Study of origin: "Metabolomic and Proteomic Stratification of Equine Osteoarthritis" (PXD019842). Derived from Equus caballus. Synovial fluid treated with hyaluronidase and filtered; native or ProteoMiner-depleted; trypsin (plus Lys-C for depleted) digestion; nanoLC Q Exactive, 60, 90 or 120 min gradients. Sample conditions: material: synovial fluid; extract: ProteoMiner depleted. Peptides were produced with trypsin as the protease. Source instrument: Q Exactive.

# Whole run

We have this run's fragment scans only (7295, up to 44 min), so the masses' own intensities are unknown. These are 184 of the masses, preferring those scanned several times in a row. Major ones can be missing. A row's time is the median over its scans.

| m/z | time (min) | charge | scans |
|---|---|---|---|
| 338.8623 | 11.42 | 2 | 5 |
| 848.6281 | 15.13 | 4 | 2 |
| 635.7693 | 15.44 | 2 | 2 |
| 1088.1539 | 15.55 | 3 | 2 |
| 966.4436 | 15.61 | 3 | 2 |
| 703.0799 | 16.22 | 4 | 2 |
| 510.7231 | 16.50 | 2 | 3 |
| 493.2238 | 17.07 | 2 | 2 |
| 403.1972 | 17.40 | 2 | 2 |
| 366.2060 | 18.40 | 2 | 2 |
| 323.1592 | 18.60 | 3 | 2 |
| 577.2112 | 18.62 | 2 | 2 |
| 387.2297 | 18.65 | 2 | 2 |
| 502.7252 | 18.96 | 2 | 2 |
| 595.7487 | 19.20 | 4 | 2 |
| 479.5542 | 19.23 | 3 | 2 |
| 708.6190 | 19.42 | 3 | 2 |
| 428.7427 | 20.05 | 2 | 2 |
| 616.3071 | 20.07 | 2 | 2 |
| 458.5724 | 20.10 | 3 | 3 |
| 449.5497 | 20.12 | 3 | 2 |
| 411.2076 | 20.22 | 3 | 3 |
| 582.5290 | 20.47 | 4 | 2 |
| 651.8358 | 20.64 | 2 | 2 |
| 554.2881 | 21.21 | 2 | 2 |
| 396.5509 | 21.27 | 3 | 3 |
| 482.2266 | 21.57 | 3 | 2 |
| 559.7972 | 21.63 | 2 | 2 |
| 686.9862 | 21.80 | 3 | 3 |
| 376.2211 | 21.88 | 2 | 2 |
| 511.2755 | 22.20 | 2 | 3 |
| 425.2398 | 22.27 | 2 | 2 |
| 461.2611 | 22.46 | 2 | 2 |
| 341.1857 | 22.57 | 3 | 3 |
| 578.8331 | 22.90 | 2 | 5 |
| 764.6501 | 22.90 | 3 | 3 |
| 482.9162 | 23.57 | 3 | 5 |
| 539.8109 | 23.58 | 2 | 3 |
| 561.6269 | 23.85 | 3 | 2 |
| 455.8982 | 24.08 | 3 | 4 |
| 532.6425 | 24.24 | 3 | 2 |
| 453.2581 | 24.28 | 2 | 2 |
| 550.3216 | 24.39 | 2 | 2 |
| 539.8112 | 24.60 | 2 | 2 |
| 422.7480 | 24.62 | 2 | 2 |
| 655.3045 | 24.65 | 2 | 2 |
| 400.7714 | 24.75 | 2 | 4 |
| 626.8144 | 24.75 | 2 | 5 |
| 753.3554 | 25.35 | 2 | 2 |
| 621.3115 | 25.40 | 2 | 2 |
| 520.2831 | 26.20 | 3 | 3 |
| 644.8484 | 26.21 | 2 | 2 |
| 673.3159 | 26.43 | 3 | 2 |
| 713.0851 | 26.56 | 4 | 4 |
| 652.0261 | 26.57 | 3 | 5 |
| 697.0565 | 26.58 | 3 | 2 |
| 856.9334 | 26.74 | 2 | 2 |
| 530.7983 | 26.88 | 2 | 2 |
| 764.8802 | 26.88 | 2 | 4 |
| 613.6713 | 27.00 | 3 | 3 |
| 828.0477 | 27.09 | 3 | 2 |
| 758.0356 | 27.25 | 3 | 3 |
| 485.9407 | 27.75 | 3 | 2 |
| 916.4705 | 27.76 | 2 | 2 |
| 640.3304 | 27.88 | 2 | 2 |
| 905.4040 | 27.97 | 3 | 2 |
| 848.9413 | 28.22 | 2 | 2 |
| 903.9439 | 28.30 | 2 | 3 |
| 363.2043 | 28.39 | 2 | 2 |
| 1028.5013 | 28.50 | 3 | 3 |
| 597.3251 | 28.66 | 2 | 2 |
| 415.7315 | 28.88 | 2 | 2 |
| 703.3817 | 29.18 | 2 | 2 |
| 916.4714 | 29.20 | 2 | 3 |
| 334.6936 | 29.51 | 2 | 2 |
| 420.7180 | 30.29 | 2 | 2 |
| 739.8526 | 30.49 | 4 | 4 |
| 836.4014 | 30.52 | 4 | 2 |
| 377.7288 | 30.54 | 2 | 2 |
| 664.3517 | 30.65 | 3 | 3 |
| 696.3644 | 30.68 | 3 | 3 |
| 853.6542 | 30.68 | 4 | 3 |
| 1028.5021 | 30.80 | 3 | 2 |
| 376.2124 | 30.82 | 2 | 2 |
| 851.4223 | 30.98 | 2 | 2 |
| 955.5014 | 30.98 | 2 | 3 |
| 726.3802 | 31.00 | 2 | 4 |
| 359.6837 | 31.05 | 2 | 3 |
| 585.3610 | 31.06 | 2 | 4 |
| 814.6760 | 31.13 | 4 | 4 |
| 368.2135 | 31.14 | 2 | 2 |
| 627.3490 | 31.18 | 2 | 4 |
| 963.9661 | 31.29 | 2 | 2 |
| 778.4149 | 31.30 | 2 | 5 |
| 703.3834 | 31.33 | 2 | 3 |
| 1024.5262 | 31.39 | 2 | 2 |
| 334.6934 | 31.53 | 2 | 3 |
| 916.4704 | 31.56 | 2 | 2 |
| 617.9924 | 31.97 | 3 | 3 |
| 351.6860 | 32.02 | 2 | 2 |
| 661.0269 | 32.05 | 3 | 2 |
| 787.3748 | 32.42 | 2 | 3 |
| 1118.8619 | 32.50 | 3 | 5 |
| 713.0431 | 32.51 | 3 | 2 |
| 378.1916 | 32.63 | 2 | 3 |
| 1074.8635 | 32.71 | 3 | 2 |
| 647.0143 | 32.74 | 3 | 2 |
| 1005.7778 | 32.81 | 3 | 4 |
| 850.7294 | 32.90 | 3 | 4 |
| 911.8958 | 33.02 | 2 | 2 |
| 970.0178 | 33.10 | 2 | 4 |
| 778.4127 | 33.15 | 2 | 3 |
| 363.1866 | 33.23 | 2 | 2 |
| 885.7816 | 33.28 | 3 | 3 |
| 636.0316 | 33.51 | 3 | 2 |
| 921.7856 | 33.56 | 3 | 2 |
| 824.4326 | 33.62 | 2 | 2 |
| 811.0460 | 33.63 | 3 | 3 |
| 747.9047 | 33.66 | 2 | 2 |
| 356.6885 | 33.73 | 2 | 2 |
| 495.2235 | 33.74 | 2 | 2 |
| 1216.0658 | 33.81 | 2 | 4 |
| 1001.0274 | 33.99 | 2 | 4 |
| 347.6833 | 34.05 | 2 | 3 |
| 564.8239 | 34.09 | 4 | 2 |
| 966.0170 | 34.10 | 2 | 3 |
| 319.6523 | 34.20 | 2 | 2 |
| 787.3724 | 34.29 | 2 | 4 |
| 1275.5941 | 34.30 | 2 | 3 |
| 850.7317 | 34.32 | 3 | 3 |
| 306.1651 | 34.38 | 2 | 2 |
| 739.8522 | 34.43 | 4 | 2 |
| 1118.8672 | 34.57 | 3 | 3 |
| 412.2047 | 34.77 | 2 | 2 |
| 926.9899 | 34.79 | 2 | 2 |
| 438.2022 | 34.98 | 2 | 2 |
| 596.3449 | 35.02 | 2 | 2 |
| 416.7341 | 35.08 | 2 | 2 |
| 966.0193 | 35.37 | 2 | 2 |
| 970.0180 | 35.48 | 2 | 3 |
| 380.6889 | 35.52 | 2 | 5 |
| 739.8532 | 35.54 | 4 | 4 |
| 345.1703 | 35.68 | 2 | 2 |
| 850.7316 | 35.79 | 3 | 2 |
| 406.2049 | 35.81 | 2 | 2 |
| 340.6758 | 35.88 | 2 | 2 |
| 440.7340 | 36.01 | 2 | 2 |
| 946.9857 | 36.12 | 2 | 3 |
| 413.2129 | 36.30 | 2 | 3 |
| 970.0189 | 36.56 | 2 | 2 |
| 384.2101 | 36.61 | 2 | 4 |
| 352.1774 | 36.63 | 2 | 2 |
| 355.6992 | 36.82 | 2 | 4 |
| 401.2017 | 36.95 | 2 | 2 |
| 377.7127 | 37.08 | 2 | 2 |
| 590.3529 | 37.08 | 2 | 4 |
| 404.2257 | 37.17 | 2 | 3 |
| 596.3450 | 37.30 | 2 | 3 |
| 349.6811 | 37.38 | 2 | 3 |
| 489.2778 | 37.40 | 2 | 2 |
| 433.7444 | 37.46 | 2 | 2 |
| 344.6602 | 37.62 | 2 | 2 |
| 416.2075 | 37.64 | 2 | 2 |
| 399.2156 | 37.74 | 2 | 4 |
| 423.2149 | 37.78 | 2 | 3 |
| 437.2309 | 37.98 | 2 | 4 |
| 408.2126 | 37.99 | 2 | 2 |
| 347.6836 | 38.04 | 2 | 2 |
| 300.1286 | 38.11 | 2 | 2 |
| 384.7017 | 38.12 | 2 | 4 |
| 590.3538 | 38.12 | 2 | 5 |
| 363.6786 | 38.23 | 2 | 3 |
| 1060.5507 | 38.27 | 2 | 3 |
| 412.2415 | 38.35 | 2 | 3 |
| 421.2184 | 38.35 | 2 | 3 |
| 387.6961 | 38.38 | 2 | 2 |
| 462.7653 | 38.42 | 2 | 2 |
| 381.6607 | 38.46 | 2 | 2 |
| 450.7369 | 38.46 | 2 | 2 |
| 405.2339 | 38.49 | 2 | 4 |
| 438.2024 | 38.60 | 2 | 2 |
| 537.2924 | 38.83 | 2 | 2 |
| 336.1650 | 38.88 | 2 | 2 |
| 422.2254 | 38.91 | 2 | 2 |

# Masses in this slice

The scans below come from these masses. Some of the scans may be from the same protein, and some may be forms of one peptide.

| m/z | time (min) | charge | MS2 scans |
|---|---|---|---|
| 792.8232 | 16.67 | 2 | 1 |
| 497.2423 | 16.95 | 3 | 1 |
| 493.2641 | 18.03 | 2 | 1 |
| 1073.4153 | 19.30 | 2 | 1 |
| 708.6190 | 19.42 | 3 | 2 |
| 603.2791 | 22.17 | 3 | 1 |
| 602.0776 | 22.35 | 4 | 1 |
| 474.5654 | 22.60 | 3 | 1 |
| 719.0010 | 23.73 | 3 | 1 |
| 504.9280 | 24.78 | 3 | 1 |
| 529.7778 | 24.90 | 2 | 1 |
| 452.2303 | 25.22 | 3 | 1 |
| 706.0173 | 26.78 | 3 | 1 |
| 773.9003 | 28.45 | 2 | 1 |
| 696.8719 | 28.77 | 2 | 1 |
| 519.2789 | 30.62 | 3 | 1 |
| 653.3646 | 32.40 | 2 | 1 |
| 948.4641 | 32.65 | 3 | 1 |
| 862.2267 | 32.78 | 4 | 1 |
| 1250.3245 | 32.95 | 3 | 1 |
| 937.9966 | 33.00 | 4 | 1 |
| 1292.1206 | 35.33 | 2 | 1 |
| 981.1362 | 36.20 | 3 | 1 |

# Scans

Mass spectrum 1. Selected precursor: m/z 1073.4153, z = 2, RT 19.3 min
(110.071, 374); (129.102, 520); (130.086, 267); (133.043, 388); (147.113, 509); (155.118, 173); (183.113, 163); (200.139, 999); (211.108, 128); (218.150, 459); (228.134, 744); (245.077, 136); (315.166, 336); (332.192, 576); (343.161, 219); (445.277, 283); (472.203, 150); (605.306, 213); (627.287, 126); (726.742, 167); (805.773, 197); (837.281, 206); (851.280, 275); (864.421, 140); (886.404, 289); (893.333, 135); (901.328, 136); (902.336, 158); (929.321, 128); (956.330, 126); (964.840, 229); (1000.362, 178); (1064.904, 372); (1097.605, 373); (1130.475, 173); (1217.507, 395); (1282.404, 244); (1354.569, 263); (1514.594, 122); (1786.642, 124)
Marked peaks:
110.071: immonium H
129.102: y1-H2O
130.086: y1-NH3
133.043: immonium C(cam)
147.113: y1
200.139: a2
211.108: b2-NH3
218.150: y2
228.134: b2
245.077: internal DE
315.166: a3
332.192: y3
343.161: b3
445.277: y4
472.203: b4
605.306: y5
726.742: b12-H2O(2+)
851.280: b14(2+)
864.421: y8
893.333: y15-H2O(2+)
901.328: a7
902.336: y15(2+)
929.321: b7
956.330: b16-NH3(2+)
964.840: b16(2+)
1000.362: b17(2+)
1064.904: precursor-NH3(2+)
1130.475: y10
1217.507: y11
1282.404: b10
1354.569: y12
1514.594: y13
1786.642: y15-NH3
Peptide candidates:
  NLDEC[Carbamidomethyl]C[Carbamidomethyl]HSEDSTAC[Carbamidomethyl]LNAK and a sodium ion in place of a proton (+21.982 Da), position not fixed by the fragments (0.90)
Protein: Vitamin D-binding protein (GC, F6T0P6)

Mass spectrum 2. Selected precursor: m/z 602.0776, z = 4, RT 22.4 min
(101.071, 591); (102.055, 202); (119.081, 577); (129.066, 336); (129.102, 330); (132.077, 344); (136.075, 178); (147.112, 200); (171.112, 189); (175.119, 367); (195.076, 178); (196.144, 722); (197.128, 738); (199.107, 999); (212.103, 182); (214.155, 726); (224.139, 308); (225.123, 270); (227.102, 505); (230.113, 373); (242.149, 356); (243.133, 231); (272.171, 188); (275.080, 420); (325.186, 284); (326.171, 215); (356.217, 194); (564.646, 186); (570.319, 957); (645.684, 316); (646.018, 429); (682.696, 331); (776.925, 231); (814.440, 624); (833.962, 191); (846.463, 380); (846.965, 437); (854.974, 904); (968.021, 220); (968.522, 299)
Marked peaks:
101.071: a1
102.055: immonium E
175.119: y1
214.155: a2
224.139: b2-H2O
225.123: b2-NH3
242.149: b2
272.171: y2
325.186: b3-H2O
326.171: b3-NH3
570.319: y15(3+)
645.684: y17(3+)
646.018: y17(3+) iso1
846.463: y15-NH3(2+)
846.965: y15-NH3(2+) iso1
854.974: y15(2+)
968.021: y17(2+)
968.522: y17(2+) iso1
Peptide candidates:
  QLTQPEPTLVREPTQATSRPR (0.90)
Protein: Drebrin-like protein (DBNL, A0A5F5PJ10)

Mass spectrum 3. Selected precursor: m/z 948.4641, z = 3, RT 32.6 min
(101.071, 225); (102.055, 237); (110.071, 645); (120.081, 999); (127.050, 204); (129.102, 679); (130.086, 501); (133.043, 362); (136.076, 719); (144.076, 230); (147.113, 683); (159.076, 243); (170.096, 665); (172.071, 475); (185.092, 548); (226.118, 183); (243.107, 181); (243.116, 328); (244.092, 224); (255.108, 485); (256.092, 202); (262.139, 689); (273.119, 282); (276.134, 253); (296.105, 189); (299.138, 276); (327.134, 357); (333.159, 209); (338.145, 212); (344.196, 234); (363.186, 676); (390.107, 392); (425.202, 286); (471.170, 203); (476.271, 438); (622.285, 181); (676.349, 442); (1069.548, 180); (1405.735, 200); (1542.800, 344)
Marked peaks:
102.055: immonium E
110.071: immonium H
120.081: immonium F
129.102: y1-H2O
130.086: y1-NH3
133.043: immonium C(cam)
136.076: immonium Y
144.076: a2
147.113: y1
159.076: internal GT
172.071: b2
255.108: b3-H2O
256.092: b3-NH3
262.139: y2
273.119: b3
363.186: y3
471.170: internal C[Carbamidomethyl]YF
476.271: y4
676.349: y6
1069.548: y19(2+)
1405.735: y13
1542.800: y14
Peptide candidates:
  NGTTTAC[Carbamidomethyl]YFATIHTDSSLLLAEITDK (0.90)
Protein: Guanine deaminase (GDA, A0A9L0RZV4)

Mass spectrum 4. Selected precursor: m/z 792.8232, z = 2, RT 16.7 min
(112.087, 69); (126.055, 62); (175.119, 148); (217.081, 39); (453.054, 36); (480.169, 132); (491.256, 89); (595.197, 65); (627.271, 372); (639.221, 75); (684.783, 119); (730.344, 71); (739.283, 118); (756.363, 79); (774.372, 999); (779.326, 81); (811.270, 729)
Marked peaks:
112.087: immonium R-NH3
175.119: y1
217.081: b2
491.256: y4
639.221: b6
684.783: y13(2+)
756.363: y7-H2O
774.372: y7
811.270: b8
Peptide candidates:
  SEDGVEGDPGETQSR and a sodium ion in place of a proton (+21.982 Da), position not fixed by the fragments (0.40)
Protein: AHNAK nucleoprotein (AHNAK, A0A3Q2HJF2), if the peptide is right

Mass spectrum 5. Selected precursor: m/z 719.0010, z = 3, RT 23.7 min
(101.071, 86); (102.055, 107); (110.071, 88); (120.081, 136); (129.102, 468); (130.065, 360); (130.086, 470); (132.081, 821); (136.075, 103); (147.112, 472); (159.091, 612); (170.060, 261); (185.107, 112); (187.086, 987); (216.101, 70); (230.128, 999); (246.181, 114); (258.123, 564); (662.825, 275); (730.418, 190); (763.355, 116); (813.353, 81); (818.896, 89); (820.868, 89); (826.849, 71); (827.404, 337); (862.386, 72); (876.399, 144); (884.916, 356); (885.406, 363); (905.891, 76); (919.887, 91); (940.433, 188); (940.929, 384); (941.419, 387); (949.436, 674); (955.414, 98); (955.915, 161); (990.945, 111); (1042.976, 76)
Marked peaks:
101.071: immonium Q
102.055: immonium E
129.102: y1-H2O
130.086: y1-NH3
136.075: immonium Y
147.112: y1
159.091: immonium W
230.128: a2
246.181: y2
258.123: b2
662.825: y10(2+)
730.418: y6
818.896: y13-NH3(2+)
827.404: y13(2+)
876.399: y14-NH3(2+)
884.916: y14(2+)
919.887: b14(2+)
940.433: y15-H2O(2+)
940.929: y15-NH3(2+)
949.436: y15(2+)
955.414: b15(2+)
955.915: b15(2+) iso1
Peptide candidates:
  AWEDTLDRYC[Carbamidomethyl]DREQAVK (0.98)
Protein: Extracellular matrix protein 1 (ECM1, F6QYS3)

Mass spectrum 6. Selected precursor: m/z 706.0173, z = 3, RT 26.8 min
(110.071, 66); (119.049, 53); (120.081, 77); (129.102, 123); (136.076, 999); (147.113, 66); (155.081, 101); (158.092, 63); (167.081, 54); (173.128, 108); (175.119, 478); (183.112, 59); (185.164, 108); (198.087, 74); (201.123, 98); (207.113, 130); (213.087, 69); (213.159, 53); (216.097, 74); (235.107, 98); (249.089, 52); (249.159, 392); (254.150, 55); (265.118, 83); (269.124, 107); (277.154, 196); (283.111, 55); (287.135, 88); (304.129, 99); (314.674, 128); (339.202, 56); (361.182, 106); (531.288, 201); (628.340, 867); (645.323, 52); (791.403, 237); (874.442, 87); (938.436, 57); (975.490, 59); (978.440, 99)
Marked peaks:
136.076: immonium Y
155.081: internal PG
158.092: y1-NH3
173.128: internal TV-CO
175.119: y1
183.112: internal TV-H2O
185.164: internal VL-CO
198.087: internal NT-H2O
201.123: internal TV
207.113: internal YA-CO
213.159: internal VL
216.097: internal NT
235.107: internal YA
249.089: internal TM[Oxidation]
249.159: a2
269.124: internal ANT-H2O
277.154: b2
287.135: internal ANT
314.674: y6(2+)
339.202: internal PGIA
361.182: y3
531.288: y5
628.340: y6
645.323: b6-NH3
791.403: y7
874.442: y8-CH4SO
938.436: y8
975.490: y9-CH4SO
Peptide candidates:
  LYANTVLSGGTTM[Oxidation]YPGIADR (0.90)
Protein: Actin, cytoplasmic 1 (ACTB, P60708)

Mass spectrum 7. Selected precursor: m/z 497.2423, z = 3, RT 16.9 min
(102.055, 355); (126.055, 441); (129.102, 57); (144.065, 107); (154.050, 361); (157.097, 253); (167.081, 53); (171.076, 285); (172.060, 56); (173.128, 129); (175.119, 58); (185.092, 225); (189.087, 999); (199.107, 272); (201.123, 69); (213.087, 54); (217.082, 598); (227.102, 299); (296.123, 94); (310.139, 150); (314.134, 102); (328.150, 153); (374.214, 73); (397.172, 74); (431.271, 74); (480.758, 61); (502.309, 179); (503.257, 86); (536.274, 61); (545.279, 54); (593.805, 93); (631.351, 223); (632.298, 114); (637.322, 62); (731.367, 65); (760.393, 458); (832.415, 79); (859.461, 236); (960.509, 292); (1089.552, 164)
Marked peaks:
102.055: a1
129.102: y1-H2O
201.123: y2-NH3
328.150: a3
502.309: y4
631.351: y5
760.393: y6
Peptide candidates:
  EEPFPEEERQAK with an M+1 precursor (0.55)
Protein: Protein 4.1 (EPB41L2, A0A3Q2LMX0), if the peptide is right

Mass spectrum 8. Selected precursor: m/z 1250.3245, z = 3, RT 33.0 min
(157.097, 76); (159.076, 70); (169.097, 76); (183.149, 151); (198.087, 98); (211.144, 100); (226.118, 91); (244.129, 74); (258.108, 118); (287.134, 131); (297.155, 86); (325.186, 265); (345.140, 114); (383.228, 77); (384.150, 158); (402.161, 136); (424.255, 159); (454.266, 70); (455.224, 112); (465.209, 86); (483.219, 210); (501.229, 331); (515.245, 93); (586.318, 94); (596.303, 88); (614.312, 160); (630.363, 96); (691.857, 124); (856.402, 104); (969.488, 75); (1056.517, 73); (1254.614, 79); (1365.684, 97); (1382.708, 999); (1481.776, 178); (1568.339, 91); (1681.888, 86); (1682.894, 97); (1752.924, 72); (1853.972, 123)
Marked peaks:
157.097: b2
159.076: internal SA
183.149: internal IP-CO
211.144: internal IP
226.118: b3-H2O
244.129: b3
258.108: internal AAD
287.134: internal GSAA
297.155: b4-H2O
325.186: internal PIN
345.140: internal SAAD
424.255: internal PINV
483.219: b6-H2O
501.229: b6
586.318: a7
596.303: b7-H2O
614.312: b7
630.363: y5
691.857: y12(2+)
1365.684: y12-NH3
1382.708: y12
1481.776: y13
1568.339: y29(2+)
1681.888: y15
1682.894: y15 iso1
1752.924: y16
1853.972: y17
Peptide candidates:
  VGSAADIPINVSETDLSLLTATVVPPSGREEPC[Carbamidomethyl]LLK (0.90)
Protein: Filamin A (FLNA, F7BH02)

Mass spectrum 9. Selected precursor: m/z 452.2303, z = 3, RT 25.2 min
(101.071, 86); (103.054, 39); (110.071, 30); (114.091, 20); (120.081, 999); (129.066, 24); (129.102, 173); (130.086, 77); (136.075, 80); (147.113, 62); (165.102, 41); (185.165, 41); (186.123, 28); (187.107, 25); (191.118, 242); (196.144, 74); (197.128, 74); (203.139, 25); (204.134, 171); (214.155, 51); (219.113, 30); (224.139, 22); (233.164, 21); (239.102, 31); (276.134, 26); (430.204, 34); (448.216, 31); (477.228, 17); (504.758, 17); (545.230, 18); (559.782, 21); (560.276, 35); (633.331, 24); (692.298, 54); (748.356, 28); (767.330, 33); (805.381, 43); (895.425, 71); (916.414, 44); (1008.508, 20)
Marked peaks:
101.071: immonium Q
120.081: immonium F
129.102: y1-H2O
130.086: y1-NH3
147.113: y1
186.123: y2-H2O
187.107: y2-NH3
191.118: a2
204.134: y2
219.113: b2
276.134: internal FQ
430.204: internal DRTG
448.216: y8(2+)
477.228: y5
504.758: y9(2+)
559.782: y10-H2O(2+)
560.276: y10-NH3(2+)
633.331: y6
748.356: y7
895.425: y8
1008.508: y9
Peptide candidates:
  AFQLFDRTGDGK (0.99)
Protein: Myosin light polypeptide 6 (MYL6, A0A3Q2LC54)

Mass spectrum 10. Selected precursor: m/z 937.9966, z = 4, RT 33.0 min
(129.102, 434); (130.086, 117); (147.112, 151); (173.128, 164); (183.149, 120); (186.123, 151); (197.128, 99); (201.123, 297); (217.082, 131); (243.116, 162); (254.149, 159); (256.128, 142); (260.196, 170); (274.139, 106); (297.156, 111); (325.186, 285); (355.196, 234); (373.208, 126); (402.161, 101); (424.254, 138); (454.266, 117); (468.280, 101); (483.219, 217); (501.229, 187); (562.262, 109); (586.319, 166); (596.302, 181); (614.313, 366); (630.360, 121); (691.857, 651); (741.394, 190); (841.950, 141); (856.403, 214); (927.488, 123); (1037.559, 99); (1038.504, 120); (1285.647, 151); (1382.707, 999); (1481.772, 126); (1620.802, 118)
The same neutral mass as scan 8, at another charge and at about the same time. Recurring here: that scan's b6, b7, y5, y12, y12(2+) and y13.
Marked peaks:
129.102: a2
130.086: y1-NH3
147.112: y1
173.128: internal LS-CO
197.128: internal VP
201.123: internal LS
217.082: internal SE
256.128: internal TAT-H2O
260.196: y2
274.139: internal TAT
297.156: b4-H2O
325.186: internal PIN
373.208: internal TATV
424.254: internal PINV
483.219: b6-H2O
501.229: b6
586.319: a7
596.302: b7-H2O
614.313: b7
630.360: y5
691.857: y12(2+)
741.394: y13(2+)
927.488: y17(2+)
1037.559: b11
1285.647: y11
1382.707: y12
1481.772: y13
Peptide candidates:
  VGSAADIPINVSETDLSLLTATVVPPSGREEPC[Carbamidomethyl]LLK (0.90)
Protein: Filamin A (FLNA, F7BH02)

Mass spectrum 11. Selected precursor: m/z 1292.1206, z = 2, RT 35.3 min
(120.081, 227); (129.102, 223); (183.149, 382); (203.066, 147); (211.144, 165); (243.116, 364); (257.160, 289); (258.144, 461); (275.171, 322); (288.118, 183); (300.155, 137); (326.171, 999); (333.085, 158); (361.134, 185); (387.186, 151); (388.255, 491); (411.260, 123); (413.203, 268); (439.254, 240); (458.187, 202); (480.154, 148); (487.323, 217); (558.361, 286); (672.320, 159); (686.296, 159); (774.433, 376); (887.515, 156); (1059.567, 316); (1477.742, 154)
Marked peaks:
120.081: immonium F
129.102: y1-H2O
183.149: internal PI-CO
203.066: internal SD
211.144: internal PI
257.160: y2-H2O
258.144: y2-NH3
275.171: y2
288.118: internal SEA
300.155: internal EAV
326.171: internal PID
333.085: internal C[Carbamidomethyl]GD
361.134: b4
387.186: internal SEAV
388.255: y3
413.203: internal DSPI
439.254: internal PIDL
458.187: b5
480.154: internal FC[Carbamidomethyl]GD
487.323: y4
558.361: y5
686.296: b7
774.433: y7
887.515: y8
1059.567: y10
1477.742: y14
Peptide candidates:
  ASDSPIDLFC[Carbamidomethyl]GDFVGDISEAVIQK (0.90)
Protein: Guanine deaminase (GDA, A0A9L0RZV4)

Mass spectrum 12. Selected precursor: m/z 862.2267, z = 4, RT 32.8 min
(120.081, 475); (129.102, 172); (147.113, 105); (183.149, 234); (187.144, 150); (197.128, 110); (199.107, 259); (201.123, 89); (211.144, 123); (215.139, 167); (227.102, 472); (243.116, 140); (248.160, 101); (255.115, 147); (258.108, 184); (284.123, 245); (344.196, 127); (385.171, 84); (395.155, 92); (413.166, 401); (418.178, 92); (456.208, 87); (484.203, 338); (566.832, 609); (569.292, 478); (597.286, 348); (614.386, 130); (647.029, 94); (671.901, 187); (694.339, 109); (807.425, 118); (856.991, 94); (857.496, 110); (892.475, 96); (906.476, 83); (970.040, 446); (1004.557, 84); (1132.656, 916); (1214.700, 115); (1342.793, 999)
Marked peaks:
120.081: immonium F
129.102: y1-H2O
147.113: y1
183.149: internal LP-CO
187.144: a2
197.128: b2-H2O
199.107: internal PE-CO
201.123: internal TV
211.144: internal LP
215.139: b2
227.102: internal PE
248.160: y2
258.108: internal GEA
284.123: internal PEG
344.196: b3-H2O
413.166: internal PEGE
484.203: internal PEGEA
566.832: y11(2+)
597.286: internal PEGEAL
614.386: y6
647.029: y19(3+)
671.901: y13(2+)
856.991: y17(2+)
857.496: y17(2+) iso1
906.476: b8-H2O
970.040: y19(2+)
1132.656: y11
1342.793: y13
Peptide candidates:
  LTFFNSTLNTVGLVPEGEALPIPGAHRPGLVTK (0.90)
Protein: 10-formyltetrahydrofolate dehydrogenase (ALDH1L1, H9H007)

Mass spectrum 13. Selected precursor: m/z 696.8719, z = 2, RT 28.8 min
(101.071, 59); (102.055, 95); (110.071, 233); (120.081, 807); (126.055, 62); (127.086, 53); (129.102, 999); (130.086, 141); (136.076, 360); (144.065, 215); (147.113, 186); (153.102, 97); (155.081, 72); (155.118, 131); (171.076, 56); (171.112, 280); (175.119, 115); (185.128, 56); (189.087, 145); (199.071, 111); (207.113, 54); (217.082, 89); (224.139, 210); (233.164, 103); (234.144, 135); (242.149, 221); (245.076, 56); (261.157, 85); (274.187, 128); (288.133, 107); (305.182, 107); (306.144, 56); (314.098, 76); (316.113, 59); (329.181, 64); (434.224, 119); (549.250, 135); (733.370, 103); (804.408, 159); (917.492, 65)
Marked peaks:
101.071: a1
120.081: immonium F
129.102: y1-H2O
130.086: y1-NH3
147.113: y1
224.139: b2-H2O
242.149: b2
329.181: b3
917.492: y8
Peptide candidates:
  QLSFSLSSE[Carbamidomethyl]PIK (0.35)
Protein: Alpha-2-macroglobulin (A2M, F6QAD8), if the peptide is right

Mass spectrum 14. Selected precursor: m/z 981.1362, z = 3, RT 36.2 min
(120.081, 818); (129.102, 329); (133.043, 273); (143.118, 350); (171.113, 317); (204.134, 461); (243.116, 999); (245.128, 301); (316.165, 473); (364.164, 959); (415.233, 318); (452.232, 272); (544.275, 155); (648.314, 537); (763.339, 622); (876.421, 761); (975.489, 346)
Marked peaks:
120.081: immonium F
129.102: y1-H2O
133.043: immonium C(cam)
143.118: a2
171.113: b2
204.134: y2
245.128: internal PF
316.165: internal PFA
364.164: y3
415.233: internal PFAV
544.275: internal PFAVE
648.314: y6
763.339: y7
876.421: y8
975.489: y9
Peptide candidates:
  VADSSPFAVELLLSDDC[Carbamidomethyl]FVLDNGLC[Carbamidomethyl]GK (0.90)
Protein: Macrophage-capping protein (CAPG, A0A3Q2H7R9)

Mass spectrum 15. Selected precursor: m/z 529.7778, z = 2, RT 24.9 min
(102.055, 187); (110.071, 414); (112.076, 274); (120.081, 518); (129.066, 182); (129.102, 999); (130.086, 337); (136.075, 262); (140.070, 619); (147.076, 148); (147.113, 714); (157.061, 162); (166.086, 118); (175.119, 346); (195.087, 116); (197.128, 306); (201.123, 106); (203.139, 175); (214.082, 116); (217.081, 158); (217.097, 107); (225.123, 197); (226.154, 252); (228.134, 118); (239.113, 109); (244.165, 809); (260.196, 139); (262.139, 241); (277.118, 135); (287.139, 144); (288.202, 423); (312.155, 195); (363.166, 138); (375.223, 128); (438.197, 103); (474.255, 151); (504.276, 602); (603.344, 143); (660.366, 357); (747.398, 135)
Marked peaks:
102.055: immonium E
175.119: y1
197.128: a2
225.123: b2
288.202: y2
312.155: b3
438.197: b5-H2O
504.276: y4
603.344: y5
660.366: y6
747.398: y7
Peptide candidates:
  [Gln->pyro-Glu]-QLSSGVSEIR (0.99)
Protein: Heat shock protein beta-1 (HSPB1, A0A3Q2GTN6)

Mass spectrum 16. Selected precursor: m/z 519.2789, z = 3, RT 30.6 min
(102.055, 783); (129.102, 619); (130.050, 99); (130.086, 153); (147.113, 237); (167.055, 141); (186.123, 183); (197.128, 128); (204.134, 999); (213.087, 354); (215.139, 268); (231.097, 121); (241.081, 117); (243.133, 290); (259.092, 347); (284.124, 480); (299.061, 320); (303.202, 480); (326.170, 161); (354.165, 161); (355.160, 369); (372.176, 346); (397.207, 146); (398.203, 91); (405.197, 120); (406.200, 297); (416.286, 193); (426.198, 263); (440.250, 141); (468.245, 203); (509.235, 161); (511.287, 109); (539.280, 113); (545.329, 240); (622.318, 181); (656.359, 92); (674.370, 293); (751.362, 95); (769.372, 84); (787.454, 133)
Marked peaks:
102.055: immonium E
129.102: y1-H2O
130.086: y1-NH3
147.113: y1
186.123: y2-H2O
204.134: y2
284.124: internal PDA
303.202: y3
326.170: b3
354.165: internal ELE-H2O
355.160: internal PDAA
372.176: internal ELE
397.207: b4
416.286: y4
426.198: internal PDAAA
440.250: a5
468.245: b5
511.287: a6
539.280: b6
545.329: y5
622.318: b7-H2O
656.359: y6-H2O
674.370: y6
751.362: b8-H2O
769.372: b8
787.454: y7
Peptide candidates:
  LPDAAATELEELVGK (0.99)
Protein: Vitamin D-binding protein (GC, F6T0P6)

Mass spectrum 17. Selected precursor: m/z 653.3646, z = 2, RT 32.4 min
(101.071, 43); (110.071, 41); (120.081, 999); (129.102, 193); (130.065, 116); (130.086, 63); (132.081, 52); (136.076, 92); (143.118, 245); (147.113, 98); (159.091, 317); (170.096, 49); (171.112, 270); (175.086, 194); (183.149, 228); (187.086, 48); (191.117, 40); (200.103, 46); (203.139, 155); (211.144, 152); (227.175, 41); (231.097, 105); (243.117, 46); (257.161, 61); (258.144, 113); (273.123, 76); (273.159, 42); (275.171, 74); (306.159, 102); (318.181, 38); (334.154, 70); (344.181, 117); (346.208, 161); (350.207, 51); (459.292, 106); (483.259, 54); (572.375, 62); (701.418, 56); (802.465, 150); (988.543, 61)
Marked peaks:
101.071: immonium Q
120.081: immonium F
129.102: y1-H2O
130.086: y1-NH3
143.118: a2
147.113: y1
159.091: immonium W
171.112: b2
200.103: internal AQ
227.175: internal LL
231.097: internal TE
257.161: y2-H2O
258.144: y2-NH3
275.171: y2
306.159: internal FW-CO
318.181: b3
334.154: internal FW
344.181: internal TEL
346.208: y3
459.292: y4
572.375: y5
701.418: y6
802.465: y7
988.543: y8
Peptide candidates:
  VAFWTELLAQK (0.99)
Protein: Carboxylic ester hydrolase (LOC100050685, A0A9L0SFT5)

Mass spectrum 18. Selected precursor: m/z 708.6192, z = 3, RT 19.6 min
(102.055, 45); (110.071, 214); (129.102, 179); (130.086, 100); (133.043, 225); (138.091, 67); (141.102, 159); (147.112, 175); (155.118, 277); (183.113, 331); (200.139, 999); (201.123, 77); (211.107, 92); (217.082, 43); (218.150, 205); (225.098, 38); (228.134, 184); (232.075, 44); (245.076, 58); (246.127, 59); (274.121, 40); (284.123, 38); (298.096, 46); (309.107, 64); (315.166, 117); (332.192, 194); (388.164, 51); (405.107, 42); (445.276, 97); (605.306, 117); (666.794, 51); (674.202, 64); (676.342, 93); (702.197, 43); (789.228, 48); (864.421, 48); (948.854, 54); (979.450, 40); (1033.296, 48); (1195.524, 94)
Relative to scan 1, the neutral mass is about 21.98 Da lighter. Shared peaks include that scan's b2, y1, y2, y3, y4, y5 and y8. Shifted by that mass: scan 1's y11 to 1195.524.
Marked peaks:
102.055: immonium E
110.071: immonium H
129.102: y1-H2O
130.086: y1-NH3
133.043: immonium C(cam)
147.112: y1
200.139: a2
201.123: y2-NH3
211.107: b2-NH3
217.082: internal SE
218.150: y2
225.098: internal HS
228.134: b2
232.075: internal AC[Carbamidomethyl]
245.076: internal DE
246.127: internal C[Carbamidomethyl]L-CO
274.121: internal C[Carbamidomethyl]L
298.096: internal C[Carbamidomethyl]H
315.166: a3
332.192: y3
388.164: internal C[Carbamidomethyl]LN
405.107: internal DEC[Carbamidomethyl]
445.276: y4
605.306: y5
666.794: y12(2+)
676.342: y6
864.421: y8
948.854: y16(2+)
979.450: y9
1195.524: y11
Peptide candidates:
  NLDEC[Carbamidomethyl]C[Carbamidomethyl]HSEDSTAC[Carbamidomethyl]LNAK (0.99)
Protein: Vitamin D-binding protein (GC, F6T0P6)

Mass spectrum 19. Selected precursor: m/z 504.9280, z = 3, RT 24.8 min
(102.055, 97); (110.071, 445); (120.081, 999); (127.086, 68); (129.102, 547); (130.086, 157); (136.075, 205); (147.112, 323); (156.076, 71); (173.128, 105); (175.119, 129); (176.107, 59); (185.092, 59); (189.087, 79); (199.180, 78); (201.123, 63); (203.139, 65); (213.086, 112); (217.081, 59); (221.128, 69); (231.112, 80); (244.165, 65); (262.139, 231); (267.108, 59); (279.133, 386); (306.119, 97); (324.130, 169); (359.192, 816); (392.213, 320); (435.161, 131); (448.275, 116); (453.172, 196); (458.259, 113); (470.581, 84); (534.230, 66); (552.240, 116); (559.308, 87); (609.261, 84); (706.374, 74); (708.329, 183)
Marked peaks:
102.055: a1
110.071: immonium H
120.081: immonium F
129.102: y1-H2O
130.086: y1-NH3
147.112: y1
173.128: internal TV-CO
185.092: internal PD-CO
201.123: internal TV
213.086: internal PD
262.139: y2
267.108: internal HE
306.119: b3-H2O
324.130: b3
359.192: y3
435.161: b4-H2O
453.172: b4
458.259: y4
534.230: b5-H2O
552.240: b5
559.308: y5
706.374: y6
708.329: b7
Peptide candidates:
  EGHEVVGVFTVPDK (0.99)
Protein: 10-formyltetrahydrofolate dehydrogenase (ALDH1L1, H9H007)

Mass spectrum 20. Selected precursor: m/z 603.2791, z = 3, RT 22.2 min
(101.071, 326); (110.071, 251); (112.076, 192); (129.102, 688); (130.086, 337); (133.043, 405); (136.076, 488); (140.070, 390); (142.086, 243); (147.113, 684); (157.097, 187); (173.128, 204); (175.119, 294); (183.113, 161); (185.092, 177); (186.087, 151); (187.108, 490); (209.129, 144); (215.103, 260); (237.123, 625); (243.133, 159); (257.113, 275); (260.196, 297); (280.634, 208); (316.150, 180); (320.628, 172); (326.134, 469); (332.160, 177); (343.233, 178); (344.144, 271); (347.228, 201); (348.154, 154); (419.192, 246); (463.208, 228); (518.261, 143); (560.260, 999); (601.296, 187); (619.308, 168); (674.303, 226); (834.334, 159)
Marked peaks:
101.071: immonium Q
133.043: immonium C(cam)
136.076: immonium Y
157.097: a2
175.119: y1
185.092: b2
280.634: y5(2+)
332.160: internal PYA
348.154: b3
419.192: b4
463.208: y4
518.261: b5
560.260: y5
601.296: b6-H2O
619.308: b6
674.303: y6
834.334: y7
Peptide candidates:
  SPYAVTVGQAC[Carbamidomethyl]NPGAC[Carbamidomethyl]R (0.99)
Protein: Filamin A (FLNA, F7BH02)

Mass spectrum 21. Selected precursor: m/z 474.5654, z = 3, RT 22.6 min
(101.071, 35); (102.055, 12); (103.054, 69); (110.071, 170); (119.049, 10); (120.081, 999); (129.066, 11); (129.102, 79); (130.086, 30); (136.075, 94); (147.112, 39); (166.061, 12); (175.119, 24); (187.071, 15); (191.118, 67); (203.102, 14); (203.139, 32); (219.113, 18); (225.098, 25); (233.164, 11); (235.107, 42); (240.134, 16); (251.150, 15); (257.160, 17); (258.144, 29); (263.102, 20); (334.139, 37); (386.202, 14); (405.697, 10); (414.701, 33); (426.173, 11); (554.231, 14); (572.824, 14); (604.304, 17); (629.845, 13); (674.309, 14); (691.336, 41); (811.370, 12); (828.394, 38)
Marked peaks:
101.071: immonium Q
110.071: immonium H
120.081: immonium F
129.102: y1-H2O
130.086: y1-NH3
147.112: y1
187.071: internal AD
191.118: a2
219.113: b2
225.098: internal HS
235.107: internal DF-CO
251.150: internal IH
257.160: y2-H2O
258.144: y2-NH3
263.102: internal DF
334.139: b3
386.202: y3-NH3
405.697: y7-H2O(2+)
414.701: y7(2+)
426.173: internal HSSN
604.304: y5
674.309: y6-NH3
691.336: y6
811.370: y7-NH3
828.394: y7
Peptide candidates:
  FADFIHSSNQQK (0.99)
Protein: Alpha-2-macroglobulin (A2M, F6QAD8)

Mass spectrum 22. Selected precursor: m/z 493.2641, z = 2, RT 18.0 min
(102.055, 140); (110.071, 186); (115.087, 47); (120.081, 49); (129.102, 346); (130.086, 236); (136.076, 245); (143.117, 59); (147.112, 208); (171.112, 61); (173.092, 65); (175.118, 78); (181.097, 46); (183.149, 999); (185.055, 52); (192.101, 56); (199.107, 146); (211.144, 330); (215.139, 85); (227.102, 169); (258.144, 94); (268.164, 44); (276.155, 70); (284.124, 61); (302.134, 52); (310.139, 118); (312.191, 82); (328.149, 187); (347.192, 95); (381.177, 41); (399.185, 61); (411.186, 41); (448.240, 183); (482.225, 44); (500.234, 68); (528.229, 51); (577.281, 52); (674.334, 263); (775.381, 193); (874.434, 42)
Marked peaks:
102.055: immonium E
129.102: y1-H2O
130.086: y1-NH3
147.112: y1
171.112: internal TP-CO
173.092: internal TA
181.097: internal TP-H2O
183.149: a2
199.107: internal TP
211.144: b2
215.139: internal IT
227.102: internal PE
258.144: y2-H2O
276.155: y2
284.124: internal ETA-H2O
302.134: internal ETA
310.139: internal TPE-H2O
312.191: b3
328.149: internal TPE
347.192: y3
399.185: internal PETA
448.240: y4
528.229: internal PETAE
577.281: y5
674.334: y6
775.381: y7
Peptide candidates:
  PITPETAEK (0.99)
Protein: Cell division control protein 42 homolog (CDC42, A0A9L0SM89)

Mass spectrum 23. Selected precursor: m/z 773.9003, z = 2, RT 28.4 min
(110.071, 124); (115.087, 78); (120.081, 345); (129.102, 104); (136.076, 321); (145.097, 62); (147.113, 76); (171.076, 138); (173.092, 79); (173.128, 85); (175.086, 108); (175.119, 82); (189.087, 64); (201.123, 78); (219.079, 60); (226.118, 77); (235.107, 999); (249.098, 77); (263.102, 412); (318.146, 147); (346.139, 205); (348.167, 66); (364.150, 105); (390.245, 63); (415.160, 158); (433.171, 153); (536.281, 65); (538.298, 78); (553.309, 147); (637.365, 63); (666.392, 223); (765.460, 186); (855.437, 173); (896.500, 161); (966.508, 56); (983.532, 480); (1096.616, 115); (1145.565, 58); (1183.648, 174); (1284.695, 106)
Marked peaks:
120.081: immonium F
129.102: y1-H2O
136.076: immonium Y
147.113: y1
171.076: internal TS-H2O
173.128: internal SL-CO
189.087: internal TS
201.123: internal SL
219.079: internal SM
235.107: a2
263.102: b2
318.146: internal SMV
346.139: b3-H2O
364.150: b3
390.245: y3
433.171: b4-H2O
536.281: y4-NH3
553.309: y4
666.392: y5
765.460: y6
896.500: y7
966.508: y8-NH3
983.532: y8
1096.616: y9
1183.648: y10
1284.695: y11
Peptide candidates:
  DFTSLSMVLYSRK (0.99)
Protein: Vitamin D-binding protein (GC, F6T0P6)

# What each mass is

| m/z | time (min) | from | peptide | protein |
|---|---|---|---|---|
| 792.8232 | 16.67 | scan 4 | SEDGVEGDPGETQSR with a sodium ion in place of a proton (+21.982 Da); the site is not settled (only a guess) | AHNAK, if the peptide is right |
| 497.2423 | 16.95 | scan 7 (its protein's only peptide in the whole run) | EEPFPEEERQAK with an M+1 precursor (uncertain) | EPB41L2, if the peptide is right (rests on one peptide) |
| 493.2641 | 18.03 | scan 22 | PITPETAEK | CDC42 |
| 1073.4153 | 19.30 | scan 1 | NLDEC[Carbamidomethyl]C[Carbamidomethyl]HSEDSTAC[Carbamidomethyl]LNAK with a sodium ion in place of a proton (+21.982 Da); the site is not settled | Vitamin D-binding protein (F6T0P6) |
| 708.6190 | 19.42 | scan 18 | NLDEC[Carbamidomethyl]C[Carbamidomethyl]HSEDSTAC[Carbamidomethyl]LNAK | Vitamin D-binding protein (F6T0P6) |
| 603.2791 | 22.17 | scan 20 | SPYAVTVGQAC[Carbamidomethyl]NPGAC[Carbamidomethyl]R | FLNA |
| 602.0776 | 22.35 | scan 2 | QLTQPEPTLVREPTQATSRPR | DBNL |
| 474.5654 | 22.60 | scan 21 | FADFIHSSNQQK | A2M |
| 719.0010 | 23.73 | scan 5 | AWEDTLDRYC[Carbamidomethyl]DREQAVK | ECM1 |
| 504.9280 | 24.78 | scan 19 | EGHEVVGVFTVPDK | ALDH1L1 |
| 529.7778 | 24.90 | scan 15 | [Gln->pyro-Glu]-QLSSGVSEIR | HSPB1 |
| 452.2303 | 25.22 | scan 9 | AFQLFDRTGDGK | MYL6 |
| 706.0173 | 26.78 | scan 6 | LYANTVLSGGTTM[Oxidation]YPGIADR | ACTB |
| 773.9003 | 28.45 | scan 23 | DFTSLSMVLYSRK | Vitamin D-binding protein (F6T0P6) |
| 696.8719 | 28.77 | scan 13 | QLSFSLSSE[Carbamidomethyl]PIK (only a guess) | A2M, if the peptide is right |
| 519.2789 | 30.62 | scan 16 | LPDAAATELEELVGK | Vitamin D-binding protein (F6T0P6) |
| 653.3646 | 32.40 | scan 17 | VAFWTELLAQK | Carboxylic ester hydrolase (A0A9L0SFT5) |
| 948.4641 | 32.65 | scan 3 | NGTTTAC[Carbamidomethyl]YFATIHTDSSLLLAEITDK | GDA |
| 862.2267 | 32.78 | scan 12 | LTFFNSTLNTVGLVPEGEALPIPGAHRPGLVTK | ALDH1L1 |
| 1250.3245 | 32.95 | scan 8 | VGSAADIPINVSETDLSLLTATVVPPSGREEPC[Carbamidomethyl]LLK | FLNA |
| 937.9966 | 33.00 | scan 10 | VGSAADIPINVSETDLSLLTATVVPPSGREEPC[Carbamidomethyl]LLK | FLNA |
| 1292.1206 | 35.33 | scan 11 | ASDSPIDLFC[Carbamidomethyl]GDFVGDISEAVIQK | GDA |
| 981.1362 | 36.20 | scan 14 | VADSSPFAVELLLSDDC[Carbamidomethyl]FVLDNGLC[Carbamidomethyl]GK | CAPG |

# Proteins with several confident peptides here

- Scans 1, 16, 18 and 23: 3 peptides of Vitamin D-binding protein (GC, F6T0P6). These scans cover residues 53-65, 385-402 and 444-458 of its 488 residues.
- Scans 3 and 11: 2 peptides of Guanine deaminase (GDA, A0A9L0RZV4). These scans cover residues 134-159 and 415-438 of its 465 residues.
- Scans 8, 10 and 20: 2 peptides of Filamin A (FLNA, F7BH02). These scans cover residues 468-484 and 1965-2000 of its 2647 residues.
- Scans 12 and 19: 2 peptides of 10-formyltetrahydrofolate dehydrogenase (ALDH1L1, H9H007). These scans cover residues 22-35 and 242-274 of its 914 residues.